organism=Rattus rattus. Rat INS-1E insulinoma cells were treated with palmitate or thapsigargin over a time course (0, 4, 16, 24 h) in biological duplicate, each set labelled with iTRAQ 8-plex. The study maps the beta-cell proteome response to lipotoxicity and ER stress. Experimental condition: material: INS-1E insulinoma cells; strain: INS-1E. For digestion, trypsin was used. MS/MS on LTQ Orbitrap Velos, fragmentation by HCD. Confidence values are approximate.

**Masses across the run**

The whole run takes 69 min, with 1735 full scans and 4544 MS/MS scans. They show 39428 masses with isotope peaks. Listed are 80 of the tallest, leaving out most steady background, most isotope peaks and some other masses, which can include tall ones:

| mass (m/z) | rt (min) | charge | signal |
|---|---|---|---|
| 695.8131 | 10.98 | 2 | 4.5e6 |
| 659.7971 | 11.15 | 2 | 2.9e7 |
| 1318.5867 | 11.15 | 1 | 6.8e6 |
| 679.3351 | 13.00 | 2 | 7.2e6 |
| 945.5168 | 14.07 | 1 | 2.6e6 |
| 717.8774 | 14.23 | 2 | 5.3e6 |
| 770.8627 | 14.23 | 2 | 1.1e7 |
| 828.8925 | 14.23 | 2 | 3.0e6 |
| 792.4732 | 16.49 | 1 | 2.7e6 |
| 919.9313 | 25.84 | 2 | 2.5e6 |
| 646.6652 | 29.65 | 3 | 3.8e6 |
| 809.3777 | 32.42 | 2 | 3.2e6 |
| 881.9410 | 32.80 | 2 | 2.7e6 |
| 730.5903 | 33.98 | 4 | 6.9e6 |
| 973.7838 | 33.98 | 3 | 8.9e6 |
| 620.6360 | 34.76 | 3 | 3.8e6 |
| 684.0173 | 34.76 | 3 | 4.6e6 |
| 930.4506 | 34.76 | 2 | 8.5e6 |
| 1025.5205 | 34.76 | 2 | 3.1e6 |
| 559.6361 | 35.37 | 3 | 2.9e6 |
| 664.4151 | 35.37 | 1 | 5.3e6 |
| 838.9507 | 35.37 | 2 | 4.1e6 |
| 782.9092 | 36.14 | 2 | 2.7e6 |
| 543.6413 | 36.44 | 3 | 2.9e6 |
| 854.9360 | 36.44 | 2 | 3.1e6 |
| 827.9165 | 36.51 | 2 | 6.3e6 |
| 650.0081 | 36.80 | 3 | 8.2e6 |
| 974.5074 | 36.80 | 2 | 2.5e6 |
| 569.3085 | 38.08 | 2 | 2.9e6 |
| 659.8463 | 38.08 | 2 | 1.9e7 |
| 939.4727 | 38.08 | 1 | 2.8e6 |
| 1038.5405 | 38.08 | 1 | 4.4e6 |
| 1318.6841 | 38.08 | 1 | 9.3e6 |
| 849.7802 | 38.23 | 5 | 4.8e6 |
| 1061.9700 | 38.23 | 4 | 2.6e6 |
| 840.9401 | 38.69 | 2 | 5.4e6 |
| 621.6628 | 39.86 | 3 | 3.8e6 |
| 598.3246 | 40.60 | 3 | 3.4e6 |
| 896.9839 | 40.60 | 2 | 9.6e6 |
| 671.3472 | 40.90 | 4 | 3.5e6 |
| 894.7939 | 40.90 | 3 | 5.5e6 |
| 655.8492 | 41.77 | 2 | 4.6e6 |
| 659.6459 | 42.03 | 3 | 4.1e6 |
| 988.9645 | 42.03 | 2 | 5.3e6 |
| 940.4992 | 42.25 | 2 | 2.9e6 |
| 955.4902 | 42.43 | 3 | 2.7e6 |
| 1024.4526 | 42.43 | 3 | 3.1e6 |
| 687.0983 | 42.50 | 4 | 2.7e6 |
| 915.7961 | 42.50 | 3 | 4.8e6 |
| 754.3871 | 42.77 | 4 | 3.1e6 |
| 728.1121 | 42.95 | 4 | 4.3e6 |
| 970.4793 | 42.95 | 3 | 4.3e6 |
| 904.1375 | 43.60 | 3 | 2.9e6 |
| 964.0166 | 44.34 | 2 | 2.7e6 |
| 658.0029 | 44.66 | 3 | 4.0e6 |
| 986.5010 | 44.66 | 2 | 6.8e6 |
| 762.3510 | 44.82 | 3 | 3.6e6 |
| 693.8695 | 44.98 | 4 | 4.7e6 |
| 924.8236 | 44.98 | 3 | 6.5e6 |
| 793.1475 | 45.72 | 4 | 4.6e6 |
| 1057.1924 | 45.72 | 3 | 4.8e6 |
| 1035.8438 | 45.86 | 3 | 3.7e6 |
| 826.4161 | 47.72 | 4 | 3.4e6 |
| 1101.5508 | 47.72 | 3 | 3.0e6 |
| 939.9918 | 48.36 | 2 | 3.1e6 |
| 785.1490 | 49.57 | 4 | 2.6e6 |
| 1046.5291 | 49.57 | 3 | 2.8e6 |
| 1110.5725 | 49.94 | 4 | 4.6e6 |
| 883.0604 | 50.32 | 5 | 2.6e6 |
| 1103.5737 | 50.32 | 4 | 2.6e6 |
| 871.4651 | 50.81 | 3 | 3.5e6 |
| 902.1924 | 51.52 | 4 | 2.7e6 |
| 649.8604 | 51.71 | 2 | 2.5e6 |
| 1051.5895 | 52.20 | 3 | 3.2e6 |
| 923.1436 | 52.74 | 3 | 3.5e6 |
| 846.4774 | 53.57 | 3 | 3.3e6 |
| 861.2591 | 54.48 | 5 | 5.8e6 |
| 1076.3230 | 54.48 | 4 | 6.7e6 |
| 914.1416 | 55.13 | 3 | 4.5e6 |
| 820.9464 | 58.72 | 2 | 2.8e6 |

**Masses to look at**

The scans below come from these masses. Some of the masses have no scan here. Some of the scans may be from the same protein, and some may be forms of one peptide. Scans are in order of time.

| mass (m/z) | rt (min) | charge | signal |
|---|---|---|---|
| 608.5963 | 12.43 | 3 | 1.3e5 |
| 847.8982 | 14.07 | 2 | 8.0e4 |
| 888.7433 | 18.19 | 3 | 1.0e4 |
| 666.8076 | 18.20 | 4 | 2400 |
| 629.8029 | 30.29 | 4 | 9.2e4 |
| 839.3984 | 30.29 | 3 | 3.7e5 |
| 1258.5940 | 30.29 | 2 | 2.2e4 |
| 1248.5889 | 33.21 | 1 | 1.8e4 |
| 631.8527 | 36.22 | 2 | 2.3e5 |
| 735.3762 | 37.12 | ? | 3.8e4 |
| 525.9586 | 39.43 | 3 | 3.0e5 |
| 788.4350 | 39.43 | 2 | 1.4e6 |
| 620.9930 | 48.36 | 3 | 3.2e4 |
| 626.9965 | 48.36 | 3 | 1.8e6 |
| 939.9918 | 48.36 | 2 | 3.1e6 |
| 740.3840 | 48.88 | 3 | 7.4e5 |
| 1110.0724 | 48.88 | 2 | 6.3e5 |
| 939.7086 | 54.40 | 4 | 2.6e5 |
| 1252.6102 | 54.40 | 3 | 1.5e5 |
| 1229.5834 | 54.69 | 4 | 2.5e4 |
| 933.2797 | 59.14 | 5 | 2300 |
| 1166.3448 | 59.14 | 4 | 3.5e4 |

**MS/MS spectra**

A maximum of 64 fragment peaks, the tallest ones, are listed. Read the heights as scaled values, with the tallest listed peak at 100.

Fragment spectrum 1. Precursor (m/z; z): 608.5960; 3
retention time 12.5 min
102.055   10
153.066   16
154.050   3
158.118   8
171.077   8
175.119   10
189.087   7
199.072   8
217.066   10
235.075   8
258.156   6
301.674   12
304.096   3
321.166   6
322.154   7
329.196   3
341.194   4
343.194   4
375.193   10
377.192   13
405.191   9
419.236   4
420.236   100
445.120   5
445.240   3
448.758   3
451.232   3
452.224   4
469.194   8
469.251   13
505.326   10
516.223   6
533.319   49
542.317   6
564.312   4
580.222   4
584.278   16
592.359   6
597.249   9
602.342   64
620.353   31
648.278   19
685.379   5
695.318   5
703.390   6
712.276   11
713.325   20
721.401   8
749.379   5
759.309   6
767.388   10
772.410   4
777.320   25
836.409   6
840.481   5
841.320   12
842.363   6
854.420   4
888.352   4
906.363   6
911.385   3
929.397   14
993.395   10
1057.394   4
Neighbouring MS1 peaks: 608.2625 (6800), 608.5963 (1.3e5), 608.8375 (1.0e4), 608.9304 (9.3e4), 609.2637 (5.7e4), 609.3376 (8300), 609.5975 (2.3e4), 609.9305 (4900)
Peptide: (itraq8)-DLSM(ox)SEEDQMM(diox)R
Est. probability: 0.45
Not ruled out: (itraq8)-DLSM(ox)SEEDQM(diox)MR, 0.45
Too few site-determining ions to place the modification firmly.
Peak labels for the first candidate: 175.119 -> y1, 469.194 -> y3, 597.249 -> y4, 712.276 -> y5, 841.320 -> y6, 1057.394 -> y8, 420.236 -> b1, 533.319 -> b2, 620.353 -> b3, 767.388 -> b4, 854.420 -> b5, 580.222 -> y4-NH3, 602.342 -> b3-H2O, 703.390 -> b4-CH4SO, 749.379 -> b4-H2O, 836.409 -> b5-H2O, 505.326 -> a2, 592.359 -> a3, 217.066 -> int. SM(ox)-H2O, 235.075 -> int. SM(ox), 102.055 -> imm(E)

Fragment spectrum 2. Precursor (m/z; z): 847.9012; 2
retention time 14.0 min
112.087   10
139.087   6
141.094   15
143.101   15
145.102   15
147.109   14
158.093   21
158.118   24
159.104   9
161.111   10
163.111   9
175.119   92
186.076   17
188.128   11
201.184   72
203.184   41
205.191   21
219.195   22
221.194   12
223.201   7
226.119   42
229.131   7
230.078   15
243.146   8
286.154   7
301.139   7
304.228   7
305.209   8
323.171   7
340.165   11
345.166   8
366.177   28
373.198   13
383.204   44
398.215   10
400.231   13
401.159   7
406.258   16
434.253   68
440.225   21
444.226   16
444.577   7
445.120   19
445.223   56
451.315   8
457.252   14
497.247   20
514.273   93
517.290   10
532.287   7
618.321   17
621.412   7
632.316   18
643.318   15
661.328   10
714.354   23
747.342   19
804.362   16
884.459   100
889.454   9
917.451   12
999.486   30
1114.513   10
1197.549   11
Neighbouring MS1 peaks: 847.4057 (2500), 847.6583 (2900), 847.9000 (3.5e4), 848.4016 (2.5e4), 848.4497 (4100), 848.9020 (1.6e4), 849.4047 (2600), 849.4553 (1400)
Peptide: (itraq8)-EM(ox)DDGLAEGGPQR
Est. probability: 0.99
Not ruled out: -
Peak labels: 175.119 -> y1, 400.231 -> y3, 457.252 -> y4, 514.273 -> y5, 643.318 -> y6, 714.354 -> y7, 884.459 -> y9, 999.486 -> y10, 1114.513 -> y11, 434.253 -> b1, 158.093 -> y1-NH3, 286.154 -> y2-NH3, 383.204 -> y3-NH3, 440.225 -> y4-NH3, 497.247 -> y5-NH3, 1197.549 -> y12-CH4SO, 517.290 -> b2-CH4SO, 632.316 -> b3-CH4SO, 747.342 -> b4-CH4SO, 804.362 -> b5-CH4SO, 917.451 -> b6-CH4SO, 406.258 -> a1, 226.119 -> int. PQ, 340.165 -> int. GGPQ, 112.087 -> imm(R-NH3), 305.209 -> whole tag

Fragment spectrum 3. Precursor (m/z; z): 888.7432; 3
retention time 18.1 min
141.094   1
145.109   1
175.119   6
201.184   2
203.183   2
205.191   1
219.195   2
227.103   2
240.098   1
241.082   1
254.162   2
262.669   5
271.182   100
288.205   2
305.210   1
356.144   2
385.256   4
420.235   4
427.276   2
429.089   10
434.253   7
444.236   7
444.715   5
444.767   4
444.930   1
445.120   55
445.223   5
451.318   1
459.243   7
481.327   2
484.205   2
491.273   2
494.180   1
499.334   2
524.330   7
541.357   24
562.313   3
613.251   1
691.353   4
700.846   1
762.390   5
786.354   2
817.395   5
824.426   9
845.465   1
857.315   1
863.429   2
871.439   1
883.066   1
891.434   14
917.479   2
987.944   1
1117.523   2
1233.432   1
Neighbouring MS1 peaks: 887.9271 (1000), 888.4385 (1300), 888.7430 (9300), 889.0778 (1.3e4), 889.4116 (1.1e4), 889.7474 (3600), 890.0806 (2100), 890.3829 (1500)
Peptide: (itraq8)-EQEAEPEEQEEDSSSDPRLR
Est. probability: 0.99
Not ruled out: -
Peak labels: 175.119 -> y1, 288.205 -> y2, 541.357 -> y4, 271.182 -> y4++, 917.479 -> y8, 459.243 -> y8++, 434.253 -> b1, 562.313 -> b2, 691.353 -> b3, 762.390 -> b4, 891.434 -> b5, 1117.523 -> b7, 427.276 -> y3-NH3, 524.330 -> y4-NH3, 262.669 -> y4-NH3++, 863.429 -> a5, 883.066 -> p-NH3+++, 227.103 -> int. EP, 254.162 -> int. PR, 356.144 -> int. EPE, 484.205 -> int. PEEQ, 613.251 -> int. PEEQE, 305.210 -> whole tag

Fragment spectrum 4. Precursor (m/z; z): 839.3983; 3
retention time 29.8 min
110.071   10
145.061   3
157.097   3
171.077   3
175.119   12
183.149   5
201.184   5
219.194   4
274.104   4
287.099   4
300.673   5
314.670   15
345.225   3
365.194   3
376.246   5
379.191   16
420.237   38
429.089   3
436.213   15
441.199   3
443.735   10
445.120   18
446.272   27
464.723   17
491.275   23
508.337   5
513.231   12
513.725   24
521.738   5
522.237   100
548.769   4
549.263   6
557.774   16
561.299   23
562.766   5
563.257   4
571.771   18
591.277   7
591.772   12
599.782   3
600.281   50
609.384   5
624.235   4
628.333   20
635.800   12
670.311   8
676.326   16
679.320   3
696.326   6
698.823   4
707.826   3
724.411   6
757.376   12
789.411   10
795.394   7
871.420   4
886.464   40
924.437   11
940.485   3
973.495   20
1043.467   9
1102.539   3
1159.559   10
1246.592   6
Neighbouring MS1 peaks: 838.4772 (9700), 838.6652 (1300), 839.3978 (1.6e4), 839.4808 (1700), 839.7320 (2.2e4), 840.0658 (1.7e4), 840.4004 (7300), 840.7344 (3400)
Peptide: (itraq8)-DAHENGDVGASGESPLDDTAVR
Est. probability: 0.99
Not ruled out: -
Peak labels: 175.119 -> y1, 345.225 -> y3, 446.272 -> y4, 561.299 -> y5, 676.326 -> y6, 789.411 -> y7, 886.464 -> y8, 443.735 -> y8++, 973.495 -> y9, 1102.539 -> y10, 1159.559 -> y11, 1246.592 -> y12, 420.237 -> b1, 491.275 -> b2, 628.333 -> b3, 314.670 -> b3++, 757.376 -> b4, 379.191 -> b4++, 871.420 -> b5, 436.213 -> b5++, 464.723 -> b6++, 1043.467 -> b7, 522.237 -> b7++, 571.771 -> b8++, 600.281 -> b9++, 635.800 -> b10++, 679.320 -> b11++, 707.826 -> b12++, 513.231 -> b7-H2O++, 513.725 -> b7-NH3++, 562.766 -> b8-H2O++, 563.257 -> b8-NH3++, 591.277 -> b9-H2O++, 591.772 -> b9-NH3++, 670.311 -> b11-H2O++, 698.823 -> b12-H2O++, 145.061 -> int. SG, 157.097 -> int. VG, 274.104 -> int. SGE, 287.099 -> int. NGD, 441.199 -> int. PLDD, 110.071 -> imm(H)

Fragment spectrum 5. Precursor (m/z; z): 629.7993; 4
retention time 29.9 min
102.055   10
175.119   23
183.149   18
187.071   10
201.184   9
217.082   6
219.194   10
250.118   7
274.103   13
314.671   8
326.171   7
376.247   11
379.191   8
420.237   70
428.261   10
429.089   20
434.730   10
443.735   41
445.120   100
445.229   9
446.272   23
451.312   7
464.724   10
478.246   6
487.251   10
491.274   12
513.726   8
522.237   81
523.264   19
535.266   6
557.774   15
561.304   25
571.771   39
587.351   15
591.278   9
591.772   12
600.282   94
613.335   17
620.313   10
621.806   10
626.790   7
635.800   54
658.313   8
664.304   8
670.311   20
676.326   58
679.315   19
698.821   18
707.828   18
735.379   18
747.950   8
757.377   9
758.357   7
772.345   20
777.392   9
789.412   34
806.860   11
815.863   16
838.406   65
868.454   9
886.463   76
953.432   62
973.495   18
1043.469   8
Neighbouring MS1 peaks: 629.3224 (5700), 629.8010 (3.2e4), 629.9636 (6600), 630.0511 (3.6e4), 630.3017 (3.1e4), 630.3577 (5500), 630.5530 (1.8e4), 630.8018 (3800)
Same neutral mass as scan 4, at another charge and at about the same time. The peaks in common include that scan's y1, y4, y5, y6, y7, y8, y8++ and y9.
Peptide: (itraq8)-DAHENGDVGASGESPLDDTAVR
Est. probability: 0.99
Not ruled out: -
Peak labels: 175.119 -> y1, 446.272 -> y4, 561.304 -> y5, 676.326 -> y6, 789.412 -> y7, 886.463 -> y8, 443.735 -> y8++, 973.495 -> y9, 487.251 -> y9++, 420.237 -> b1, 491.274 -> b2, 314.671 -> b3++, 757.377 -> b4, 379.191 -> b4++, 464.724 -> b6++, 1043.469 -> b7, 522.237 -> b7++, 571.771 -> b8++, 600.282 -> b9++, 635.800 -> b10++, 679.315 -> b11++, 707.828 -> b12++, 772.345 -> b13++, 815.863 -> b14++, 428.261 -> y4-H2O, 658.313 -> y6-H2O, 868.454 -> y8-H2O, 434.730 -> y8-H2O++, 478.246 -> y9-H2O++, 513.726 -> b7-NH3++, 591.278 -> b9-H2O++, 591.772 -> b9-NH3++, 626.790 -> b10-H2O++, 670.311 -> b11-H2O++, 698.821 -> b12-H2O++, 806.860 -> b14-H2O++, 187.071 -> int. GE, 217.082 -> int. ES, 274.103 -> int. SGE, 326.171 -> int. PLD, 102.055 -> imm(E)

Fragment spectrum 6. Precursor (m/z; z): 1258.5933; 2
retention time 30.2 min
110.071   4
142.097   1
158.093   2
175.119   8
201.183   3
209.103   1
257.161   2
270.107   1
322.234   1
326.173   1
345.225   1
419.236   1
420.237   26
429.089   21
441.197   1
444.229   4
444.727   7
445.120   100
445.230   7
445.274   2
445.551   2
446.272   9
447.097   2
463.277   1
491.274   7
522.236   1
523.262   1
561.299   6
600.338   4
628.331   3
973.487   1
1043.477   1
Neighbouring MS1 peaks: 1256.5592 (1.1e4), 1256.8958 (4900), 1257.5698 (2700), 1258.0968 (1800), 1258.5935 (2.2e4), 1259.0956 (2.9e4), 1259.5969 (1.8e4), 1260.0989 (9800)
Same neutral mass as scan 4, at another charge and at about the same time. The peaks in common include that scan's b2, b3, b7, y1, y3, y4, y5 and y9.
Peptide: (itraq8)-DAHENGDVGASGESPLDDTAVR
Est. probability: 0.90
Not ruled out: -
Peak labels: 175.119 -> y1, 345.225 -> y3, 446.272 -> y4, 561.299 -> y5, 973.487 -> y9, 420.237 -> b1, 491.274 -> b2, 628.331 -> b3, 1043.477 -> b7, 158.093 -> y1-NH3, 257.161 -> y2-NH3, 463.277 -> a2, 600.338 -> a3, 326.173 -> int. PLD, 441.197 -> int. PLDD, 110.071 -> imm(H)

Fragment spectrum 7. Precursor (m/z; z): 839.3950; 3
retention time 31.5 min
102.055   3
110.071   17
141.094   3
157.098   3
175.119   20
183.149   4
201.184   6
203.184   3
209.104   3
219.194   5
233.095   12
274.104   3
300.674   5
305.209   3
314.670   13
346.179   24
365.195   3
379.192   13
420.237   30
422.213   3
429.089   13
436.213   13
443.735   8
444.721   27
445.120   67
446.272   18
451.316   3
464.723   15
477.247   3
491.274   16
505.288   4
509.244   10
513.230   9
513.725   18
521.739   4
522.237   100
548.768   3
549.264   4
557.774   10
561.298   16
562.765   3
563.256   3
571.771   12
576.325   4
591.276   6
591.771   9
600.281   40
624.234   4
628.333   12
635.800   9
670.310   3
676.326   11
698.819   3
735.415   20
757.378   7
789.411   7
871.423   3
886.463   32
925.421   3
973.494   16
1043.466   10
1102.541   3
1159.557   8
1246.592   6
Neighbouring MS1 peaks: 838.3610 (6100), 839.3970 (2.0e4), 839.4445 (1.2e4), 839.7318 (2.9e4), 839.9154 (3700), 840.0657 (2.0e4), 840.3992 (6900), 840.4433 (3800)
Same neutral mass as scan 5, at another charge, but 2 min later. Recurring here: scan 5's y1, y4, y5, y6, y7, y8, y8++ and y9.
Peptide: (itraq8)-DAHENGDVGASGESPLDDTAVR
Est. probability: 0.99
Not ruled out: -
Peak labels: 175.119 -> y1, 446.272 -> y4, 561.298 -> y5, 676.326 -> y6, 789.411 -> y7, 886.463 -> y8, 443.735 -> y8++, 973.494 -> y9, 1102.541 -> y10, 1159.557 -> y11, 1246.592 -> y12, 420.237 -> b1, 491.274 -> b2, 628.333 -> b3, 314.670 -> b3++, 757.378 -> b4, 379.192 -> b4++, 871.423 -> b5, 436.213 -> b5++, 464.723 -> b6++, 1043.466 -> b7, 522.237 -> b7++, 571.771 -> b8++, 600.281 -> b9++, 635.800 -> b10++, 513.230 -> b7-H2O++, 513.725 -> b7-NH3++, 562.765 -> b8-H2O++, 563.256 -> b8-NH3++, 591.276 -> b9-H2O++, 591.771 -> b9-NH3++, 670.310 -> b11-H2O++, 698.819 -> b12-H2O++, 157.098 -> int. VG, 209.104 -> int. AH, 274.104 -> int. SGE, 102.055 -> imm(E), 110.071 -> imm(H), 305.209 -> whole tag

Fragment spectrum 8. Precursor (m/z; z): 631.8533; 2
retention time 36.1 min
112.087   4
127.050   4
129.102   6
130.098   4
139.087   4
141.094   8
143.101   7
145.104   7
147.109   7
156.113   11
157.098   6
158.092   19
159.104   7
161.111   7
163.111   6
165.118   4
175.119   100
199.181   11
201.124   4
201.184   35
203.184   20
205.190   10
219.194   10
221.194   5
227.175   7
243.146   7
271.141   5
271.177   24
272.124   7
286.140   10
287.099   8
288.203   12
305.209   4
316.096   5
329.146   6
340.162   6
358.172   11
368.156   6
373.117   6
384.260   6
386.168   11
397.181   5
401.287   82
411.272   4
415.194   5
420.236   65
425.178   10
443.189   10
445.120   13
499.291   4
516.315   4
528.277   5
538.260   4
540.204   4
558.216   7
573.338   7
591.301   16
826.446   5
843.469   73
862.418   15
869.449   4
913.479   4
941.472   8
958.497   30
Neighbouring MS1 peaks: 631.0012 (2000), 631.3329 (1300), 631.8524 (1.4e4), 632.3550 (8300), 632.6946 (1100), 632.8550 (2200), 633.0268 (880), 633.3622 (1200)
Peptide: (itraq8)-N(deam)GGGVGDILR
Est. probability: 0.99
Not ruled out: -
Peak labels: 175.119 -> y1, 288.203 -> y2, 401.287 -> y3, 516.315 -> y4, 573.338 -> y5, 843.469 -> y9, 420.236 -> b1, 591.301 -> b4, 862.418 -> b7, 158.092 -> y1-NH3, 271.177 -> y2-NH3, 384.260 -> y3-NH3, 499.291 -> y4-NH3, 826.446 -> y9-NH3, 129.102 -> int. GV-CO, 157.098 -> int. GV, 199.181 -> int. IL-CO, 227.175 -> int. IL, 271.141 -> int. GGGV, 272.124 -> int. VGD, 286.140 -> int. GDI, 329.146 -> int. GVGD, 112.087 -> imm(R-NH3), 305.209 -> whole tag

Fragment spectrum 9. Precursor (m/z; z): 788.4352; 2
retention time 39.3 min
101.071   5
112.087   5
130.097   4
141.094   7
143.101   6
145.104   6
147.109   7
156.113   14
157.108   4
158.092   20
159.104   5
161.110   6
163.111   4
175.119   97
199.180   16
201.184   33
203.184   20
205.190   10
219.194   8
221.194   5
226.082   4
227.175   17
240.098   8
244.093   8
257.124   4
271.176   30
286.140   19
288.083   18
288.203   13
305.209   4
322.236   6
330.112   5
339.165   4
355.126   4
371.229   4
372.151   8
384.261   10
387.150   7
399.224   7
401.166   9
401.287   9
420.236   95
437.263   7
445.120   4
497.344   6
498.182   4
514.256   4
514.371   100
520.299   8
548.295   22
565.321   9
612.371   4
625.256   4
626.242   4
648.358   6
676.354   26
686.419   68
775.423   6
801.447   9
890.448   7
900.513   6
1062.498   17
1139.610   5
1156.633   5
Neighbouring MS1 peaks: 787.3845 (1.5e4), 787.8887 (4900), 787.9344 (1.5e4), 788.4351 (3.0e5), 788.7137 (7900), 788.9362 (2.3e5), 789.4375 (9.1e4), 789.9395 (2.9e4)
Peptide: (itraq8)-DQQVDGDLLLR
Est. probability: 0.99
Not ruled out: -
Peak labels: 175.119 -> y1, 288.203 -> y2, 401.287 -> y3, 514.371 -> y4, 686.419 -> y6, 801.447 -> y7, 900.513 -> y8, 1156.633 -> y10, 420.236 -> b1, 548.295 -> b2, 676.354 -> b3, 775.423 -> b4, 890.448 -> b5, 1062.498 -> b7, 157.108 -> y1-H2O, 158.092 -> y1-NH3, 271.176 -> y2-NH3, 384.261 -> y3-NH3, 497.344 -> y4-NH3, 612.371 -> y5-NH3, 1139.610 -> y10-NH3, 520.299 -> a2, 648.358 -> a3, 199.180 -> int. LL-CO, 227.175 -> int. LL, 257.124 -> int. QQ, 286.140 -> int. GDL, 288.083 -> int. DGD, 387.150 -> int. VDGD, 399.224 -> int. GDLL, 401.166 -> int. DGDL, 101.071 -> imm(Q), 112.087 -> imm(R-NH3), 305.209 -> whole tag

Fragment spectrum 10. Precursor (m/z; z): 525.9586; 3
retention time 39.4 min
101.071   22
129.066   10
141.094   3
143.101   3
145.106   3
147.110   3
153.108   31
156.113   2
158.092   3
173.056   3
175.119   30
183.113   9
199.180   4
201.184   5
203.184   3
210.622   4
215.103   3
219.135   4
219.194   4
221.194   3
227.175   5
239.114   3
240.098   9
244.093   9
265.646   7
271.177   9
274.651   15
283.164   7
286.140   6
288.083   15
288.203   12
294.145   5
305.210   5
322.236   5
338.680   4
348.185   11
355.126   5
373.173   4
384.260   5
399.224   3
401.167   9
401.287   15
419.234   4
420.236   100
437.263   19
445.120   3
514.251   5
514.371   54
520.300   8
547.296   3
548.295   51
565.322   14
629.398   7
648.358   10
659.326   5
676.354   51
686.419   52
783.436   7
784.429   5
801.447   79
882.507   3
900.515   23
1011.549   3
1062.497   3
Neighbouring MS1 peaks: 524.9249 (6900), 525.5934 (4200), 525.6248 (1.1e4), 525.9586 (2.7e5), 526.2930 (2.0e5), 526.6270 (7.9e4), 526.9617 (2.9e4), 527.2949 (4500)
Same neutral mass as scan 9, in a different charge state and at about the same time. The peaks in common include scan 9's b7, y1, y2, y3, y4, y6, y7 and y8.
Peptide: (itraq8)-DQQVDGDLLLR
Est. probability: 0.99
Not ruled out: -
Peak labels: 175.119 -> y1, 288.203 -> y2, 401.287 -> y3, 514.371 -> y4, 629.398 -> y5, 686.419 -> y6, 801.447 -> y7, 900.515 -> y8, 420.236 -> b1, 548.295 -> b2, 676.354 -> b3, 1062.497 -> b7, 158.092 -> y1-NH3, 271.177 -> y2-NH3, 384.260 -> y3-NH3, 783.436 -> y7-H2O, 882.507 -> y8-H2O, 1011.549 -> y9-NH3, 659.326 -> b3-NH3, 648.358 -> a3, 173.056 -> int. DG, 199.180 -> int. LL-CO, 215.103 -> int. VD, 227.175 -> int. LL, 286.140 -> int. GDL, 288.083 -> int. DGD, 399.224 -> int. GDLL, 401.167 -> int. DGDL, 101.071 -> imm(Q), 305.210 -> whole tag, 784.429 -> y7-H2O isotope

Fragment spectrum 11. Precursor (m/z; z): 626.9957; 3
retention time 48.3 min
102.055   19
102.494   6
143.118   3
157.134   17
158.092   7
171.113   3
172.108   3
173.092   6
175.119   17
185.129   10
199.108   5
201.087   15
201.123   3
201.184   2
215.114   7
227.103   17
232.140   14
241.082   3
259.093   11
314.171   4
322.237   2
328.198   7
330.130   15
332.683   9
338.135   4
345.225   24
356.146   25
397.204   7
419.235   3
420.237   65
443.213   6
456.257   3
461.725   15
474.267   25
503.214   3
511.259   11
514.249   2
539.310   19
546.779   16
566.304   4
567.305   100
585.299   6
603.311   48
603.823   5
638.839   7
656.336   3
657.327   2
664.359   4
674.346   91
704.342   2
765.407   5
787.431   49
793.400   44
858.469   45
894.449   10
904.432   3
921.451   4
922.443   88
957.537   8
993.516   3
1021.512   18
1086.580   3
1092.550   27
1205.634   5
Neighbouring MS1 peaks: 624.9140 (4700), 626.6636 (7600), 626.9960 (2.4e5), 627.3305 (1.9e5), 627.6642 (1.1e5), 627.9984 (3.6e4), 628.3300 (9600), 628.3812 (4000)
Peptide: (itraq8)-DFPEEVAIAEELGR
Est. probability: 0.99
Not ruled out: -
Peak labels: 175.119 -> y1, 232.140 -> y2, 345.225 -> y3, 474.267 -> y4, 603.311 -> y5, 674.346 -> y6, 787.431 -> y7, 858.469 -> y8, 957.537 -> y9, 1086.580 -> y10, 420.237 -> b1, 567.305 -> b2, 664.359 -> b3, 793.400 -> b4, 922.443 -> b5, 1021.512 -> b6, 1092.550 -> b7, 1205.634 -> b8, 158.092 -> y1-NH3, 215.114 -> y2-NH3, 328.198 -> y3-NH3, 456.257 -> y4-H2O, 585.299 -> y5-H2O, 656.336 -> y6-H2O, 904.432 -> b5-H2O, 539.310 -> a2, 765.407 -> a4, 894.449 -> a5, 993.516 -> a6, 143.118 -> int. VA-CO, 157.134 -> int. AI-CO, 171.113 -> int. VA, 173.092 -> int. AE-CO, 185.129 -> int. AI, 199.108 -> int. PE-CO, 201.087 -> int. AE, 227.103 -> int. PE, 241.082 -> int. EE-H2O, 259.093 -> int. EE, 314.171 -> int. IAE, 330.130 -> int. AEE, 338.135 -> int. PEE-H2O, 356.146 -> int. PEE, 443.213 -> int. IAEE, 503.214 -> int. FPEE, 102.055 -> imm(E)

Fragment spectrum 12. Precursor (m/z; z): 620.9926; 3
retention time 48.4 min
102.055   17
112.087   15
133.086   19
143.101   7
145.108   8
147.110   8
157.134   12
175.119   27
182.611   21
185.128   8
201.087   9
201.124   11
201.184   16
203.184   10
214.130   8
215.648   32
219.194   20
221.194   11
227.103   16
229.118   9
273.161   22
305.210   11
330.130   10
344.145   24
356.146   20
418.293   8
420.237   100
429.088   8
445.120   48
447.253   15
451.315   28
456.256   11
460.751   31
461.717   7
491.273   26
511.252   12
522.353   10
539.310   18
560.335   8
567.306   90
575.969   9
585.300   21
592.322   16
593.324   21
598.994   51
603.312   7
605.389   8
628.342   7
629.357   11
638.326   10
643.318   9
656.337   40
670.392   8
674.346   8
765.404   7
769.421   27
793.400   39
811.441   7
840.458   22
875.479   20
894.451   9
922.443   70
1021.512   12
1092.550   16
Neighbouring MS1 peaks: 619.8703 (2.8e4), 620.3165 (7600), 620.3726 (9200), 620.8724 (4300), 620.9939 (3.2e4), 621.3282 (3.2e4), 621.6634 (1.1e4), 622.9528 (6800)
Peptide: unidentified

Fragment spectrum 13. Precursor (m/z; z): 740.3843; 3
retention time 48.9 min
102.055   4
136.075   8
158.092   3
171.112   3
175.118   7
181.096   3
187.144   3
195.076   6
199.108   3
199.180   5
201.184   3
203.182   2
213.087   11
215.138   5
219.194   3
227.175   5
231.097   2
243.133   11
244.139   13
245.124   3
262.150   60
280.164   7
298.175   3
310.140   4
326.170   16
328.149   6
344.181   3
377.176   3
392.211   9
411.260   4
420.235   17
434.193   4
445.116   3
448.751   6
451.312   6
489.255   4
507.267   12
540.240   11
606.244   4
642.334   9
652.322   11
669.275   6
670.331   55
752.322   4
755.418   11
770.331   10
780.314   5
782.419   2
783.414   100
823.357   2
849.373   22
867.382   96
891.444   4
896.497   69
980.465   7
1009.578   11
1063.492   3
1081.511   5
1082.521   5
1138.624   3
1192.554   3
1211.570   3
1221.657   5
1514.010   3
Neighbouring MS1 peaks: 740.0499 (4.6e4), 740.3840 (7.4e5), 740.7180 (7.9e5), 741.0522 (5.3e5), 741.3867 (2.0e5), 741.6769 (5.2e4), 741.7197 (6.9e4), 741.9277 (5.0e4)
Peptide: (itraq8)-DSYLILETLPTEYDSR
Est. probability: 0.99
Not ruled out: -
Peak labels: 175.118 -> y1, 262.150 -> y2, 377.176 -> y3, 540.240 -> y4, 669.275 -> y5, 770.331 -> y6, 867.382 -> y7, 434.193 -> y7++, 980.465 -> y8, 1081.511 -> y9, 420.235 -> b1, 507.267 -> b2, 670.331 -> b3, 783.414 -> b4, 896.497 -> b5, 1009.578 -> b6, 1138.624 -> b7, 158.092 -> y1-NH3, 244.139 -> y2-H2O, 245.124 -> y2-NH3, 752.322 -> y6-H2O, 849.373 -> y7-H2O, 1063.492 -> y9-H2O, 1192.554 -> y10-H2O, 891.444 -> y15-H2O++, 489.255 -> b2-H2O, 652.322 -> b3-H2O, 1221.657 -> b8-H2O, 642.334 -> a3, 755.418 -> a4, 171.112 -> int. PT-CO, 181.096 -> int. PT-H2O, 187.144 -> int. TL-CO, 199.108 -> int. PT, 199.180 -> int. LI-CO, 213.087 -> int. ET-H2O, 215.138 -> int. TL, 227.175 -> int. LI, 231.097 -> int. ET, 243.133 -> int. LE, 310.140 -> int. PTE-H2O, 326.170 -> int. LET-H2O, 328.149 -> int. PTE, 344.181 -> int. LET, 606.244 -> int. PTEYD, 102.055 -> imm(E), 136.075 -> imm(Y), 1082.521 -> y9 isotope

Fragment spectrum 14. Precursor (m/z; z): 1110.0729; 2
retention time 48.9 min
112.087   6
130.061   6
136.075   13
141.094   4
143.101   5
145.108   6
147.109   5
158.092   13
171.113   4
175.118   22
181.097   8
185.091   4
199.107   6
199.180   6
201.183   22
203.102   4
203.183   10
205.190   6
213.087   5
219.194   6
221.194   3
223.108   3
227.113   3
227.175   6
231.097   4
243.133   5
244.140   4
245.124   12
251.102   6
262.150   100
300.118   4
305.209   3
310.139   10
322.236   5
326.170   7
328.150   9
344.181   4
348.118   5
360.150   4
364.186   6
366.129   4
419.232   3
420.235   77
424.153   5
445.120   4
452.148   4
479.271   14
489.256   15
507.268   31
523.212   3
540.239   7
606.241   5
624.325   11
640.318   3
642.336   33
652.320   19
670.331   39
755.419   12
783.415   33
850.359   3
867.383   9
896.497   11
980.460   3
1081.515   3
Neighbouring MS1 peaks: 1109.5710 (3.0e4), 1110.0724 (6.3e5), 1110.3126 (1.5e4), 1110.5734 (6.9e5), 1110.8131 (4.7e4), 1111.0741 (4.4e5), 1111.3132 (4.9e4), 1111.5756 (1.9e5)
The same neutral mass as scan 13, in a different charge state and at about the same time. The peaks in common include that scan's b4, b5, y1, y2, y4, y7, y8 and y9.
Peptide: (itraq8)-DSYLILETLPTEYDSR
Est. probability: 0.99
Not ruled out: -
Peak labels: 175.118 -> y1, 262.150 -> y2, 540.239 -> y4, 867.383 -> y7, 980.460 -> y8, 1081.515 -> y9, 420.235 -> b1, 507.268 -> b2, 670.331 -> b3, 783.415 -> b4, 896.497 -> b5, 158.092 -> y1-NH3, 244.140 -> y2-H2O, 245.124 -> y2-NH3, 360.150 -> y3-NH3, 523.212 -> y4-NH3, 850.359 -> y7-NH3, 489.256 -> b2-H2O, 652.320 -> b3-H2O, 479.271 -> a2, 642.336 -> a3, 755.419 -> a4, 171.113 -> int. PT-CO, 181.097 -> int. PT-H2O, 199.107 -> int. PT, 199.180 -> int. LI-CO, 203.102 -> int. ET-CO, 213.087 -> int. ET-H2O, 223.108 -> int. SY-CO, 227.175 -> int. LI, 231.097 -> int. ET, 243.133 -> int. LE, 251.102 -> int. SY, 310.139 -> int. PTE-H2O, 326.170 -> int. LET-H2O, 328.150 -> int. PTE, 344.181 -> int. LET, 348.118 -> int. YDS-H2O, 364.186 -> int. SYL, 366.129 -> int. YDS, 606.241 -> int. PTEYD, 112.087 -> imm(R-NH3), 136.075 -> imm(Y), 305.209 -> whole tag

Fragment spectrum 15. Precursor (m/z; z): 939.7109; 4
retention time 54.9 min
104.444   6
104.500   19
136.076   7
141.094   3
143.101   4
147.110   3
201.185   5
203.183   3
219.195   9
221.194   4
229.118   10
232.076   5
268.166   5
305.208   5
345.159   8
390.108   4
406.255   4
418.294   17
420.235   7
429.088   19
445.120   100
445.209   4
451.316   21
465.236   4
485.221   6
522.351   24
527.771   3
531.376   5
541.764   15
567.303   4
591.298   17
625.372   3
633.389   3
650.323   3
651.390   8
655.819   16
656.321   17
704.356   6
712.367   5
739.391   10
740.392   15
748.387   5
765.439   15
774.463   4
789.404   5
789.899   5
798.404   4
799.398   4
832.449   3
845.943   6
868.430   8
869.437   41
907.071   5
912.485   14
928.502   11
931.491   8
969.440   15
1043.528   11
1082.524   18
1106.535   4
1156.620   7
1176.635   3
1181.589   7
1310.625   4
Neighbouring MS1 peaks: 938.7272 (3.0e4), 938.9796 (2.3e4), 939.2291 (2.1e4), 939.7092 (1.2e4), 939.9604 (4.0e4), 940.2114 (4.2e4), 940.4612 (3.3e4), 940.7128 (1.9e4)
Peptide: (itraq8)-C(cam)GQFDGLVELATIC(cam)ALC(cam)NDSALDYNEAK(itraq8)
Est. probability: 0.90
Not ruled out: -
Peak labels: 451.316 -> y1, 522.351 -> y2, 651.390 -> y3, 765.439 -> y4, 928.502 -> y5, 1043.528 -> y6, 1156.620 -> y7, 465.236 -> b1, 650.323 -> b3, 969.440 -> b6, 1082.524 -> b7, 1181.589 -> b8, 1310.625 -> b9, 633.389 -> y3-H2O, 345.159 -> int. IC(cam)A, 390.108 -> int. C(cam)ND, 136.076 -> imm(Y), 305.208 -> whole tag

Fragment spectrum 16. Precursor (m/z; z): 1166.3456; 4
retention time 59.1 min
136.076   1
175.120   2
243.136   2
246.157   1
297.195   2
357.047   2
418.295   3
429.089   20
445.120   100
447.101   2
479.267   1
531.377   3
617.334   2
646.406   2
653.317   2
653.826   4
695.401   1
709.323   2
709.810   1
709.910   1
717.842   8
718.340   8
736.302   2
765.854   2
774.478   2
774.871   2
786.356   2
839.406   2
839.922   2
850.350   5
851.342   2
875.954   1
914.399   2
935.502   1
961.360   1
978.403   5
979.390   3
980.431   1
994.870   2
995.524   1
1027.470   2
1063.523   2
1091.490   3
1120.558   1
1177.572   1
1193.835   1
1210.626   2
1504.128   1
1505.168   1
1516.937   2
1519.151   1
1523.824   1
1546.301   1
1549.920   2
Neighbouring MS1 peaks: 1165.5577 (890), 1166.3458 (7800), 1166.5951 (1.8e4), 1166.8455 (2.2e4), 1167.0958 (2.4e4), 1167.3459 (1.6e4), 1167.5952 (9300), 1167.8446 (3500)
Peptide: (itraq8)-LLDQC(cam)ENQELEAPGGIATPPVYGQLLALYLLQNDM(ox)NNAR
Est. probability: 0.90
Not ruled out: -
Peak labels: 175.120 -> y1, 246.157 -> y2, 736.302 -> y6, 850.350 -> y7, 978.403 -> y8, 1091.490 -> y9, 418.295 -> b1, 531.377 -> b2, 646.406 -> b3, 774.478 -> b4, 1063.523 -> b6, 1177.572 -> b7, 786.356 -> y7-CH4SO, 914.399 -> y8-CH4SO, 961.360 -> y8-NH3, 136.076 -> imm(Y), 851.342 -> y7 isotope, 979.390 -> y8 isotope

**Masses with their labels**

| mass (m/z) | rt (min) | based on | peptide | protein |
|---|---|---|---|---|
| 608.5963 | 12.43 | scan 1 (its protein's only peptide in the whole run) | (itraq8)-DLSM(ox)SEEDQMM(diox)R (site uncertain) | Huwe1 (rests on one peptide) |
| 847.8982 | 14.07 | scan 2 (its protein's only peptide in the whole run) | (itraq8)-EM(ox)DDGLAEGGPQR | Lin37 (rests on one peptide) |
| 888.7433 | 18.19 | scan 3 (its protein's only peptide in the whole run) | (itraq8)-EQEAEPEEQEEDSSSDPRLR | Mfap1a (rests on one peptide) |
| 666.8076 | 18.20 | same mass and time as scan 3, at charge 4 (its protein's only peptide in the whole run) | (itraq8)-EQEAEPEEQEEDSSSDPRLR | Mfap1a (rests on one peptide) |
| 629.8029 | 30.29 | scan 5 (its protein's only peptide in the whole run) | (itraq8)-DAHENGDVGASGESPLDDTAVR | Gopc (rests on one peptide) |
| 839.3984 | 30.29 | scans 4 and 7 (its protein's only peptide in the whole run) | (itraq8)-DAHENGDVGASGESPLDDTAVR | Gopc (rests on one peptide) |
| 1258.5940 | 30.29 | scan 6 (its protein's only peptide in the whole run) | (itraq8)-DAHENGDVGASGESPLDDTAVR | Gopc (rests on one peptide) |
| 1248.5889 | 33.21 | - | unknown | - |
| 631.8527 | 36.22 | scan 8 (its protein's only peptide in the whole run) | (itraq8)-N(deam)GGGVGDILR | Itpr3 (rests on one peptide) |
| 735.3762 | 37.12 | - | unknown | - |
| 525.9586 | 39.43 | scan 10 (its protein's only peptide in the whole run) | (itraq8)-DQQVDGDLLLR | Sarm1 (rests on one peptide) |
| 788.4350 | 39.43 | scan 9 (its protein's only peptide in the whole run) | (itraq8)-DQQVDGDLLLR | Sarm1 (rests on one peptide) |
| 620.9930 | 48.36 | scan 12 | unknown | - |
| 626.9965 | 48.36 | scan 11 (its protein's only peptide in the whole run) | (itraq8)-DFPEEVAIAEELGR | Gcg (rests on one peptide) |
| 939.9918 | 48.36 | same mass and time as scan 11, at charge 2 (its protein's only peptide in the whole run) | (itraq8)-DFPEEVAIAEELGR | Gcg (rests on one peptide) |
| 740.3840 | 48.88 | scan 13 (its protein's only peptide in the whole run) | (itraq8)-DSYLILETLPTEYDSR | Psmc3 (rests on one peptide) |
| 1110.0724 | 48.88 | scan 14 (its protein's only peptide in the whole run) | (itraq8)-DSYLILETLPTEYDSR | Psmc3 (rests on one peptide) |
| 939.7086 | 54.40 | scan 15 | (itraq8)-C(cam)GQFDGLVELATIC(cam)ALC(cam)NDSALDYNEAK(itraq8) | Atp2a3 |
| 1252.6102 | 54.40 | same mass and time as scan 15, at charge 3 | (itraq8)-C(cam)GQFDGLVELATIC(cam)ALC(cam)NDSALDYNEAK(itraq8) | Atp2a3 |
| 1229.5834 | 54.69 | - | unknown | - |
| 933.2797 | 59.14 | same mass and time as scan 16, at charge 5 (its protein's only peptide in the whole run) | (itraq8)-LLDQC(cam)ENQELEAPGGIATPPVYGQLLALYLLQNDM(ox)NNAR | Cops8 (rests on one peptide) |
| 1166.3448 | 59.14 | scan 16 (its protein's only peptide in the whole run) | (itraq8)-LLDQC(cam)ENQELEAPGGIATPPVYGQLLALYLLQNDM(ox)NNAR | Cops8 (rests on one peptide) |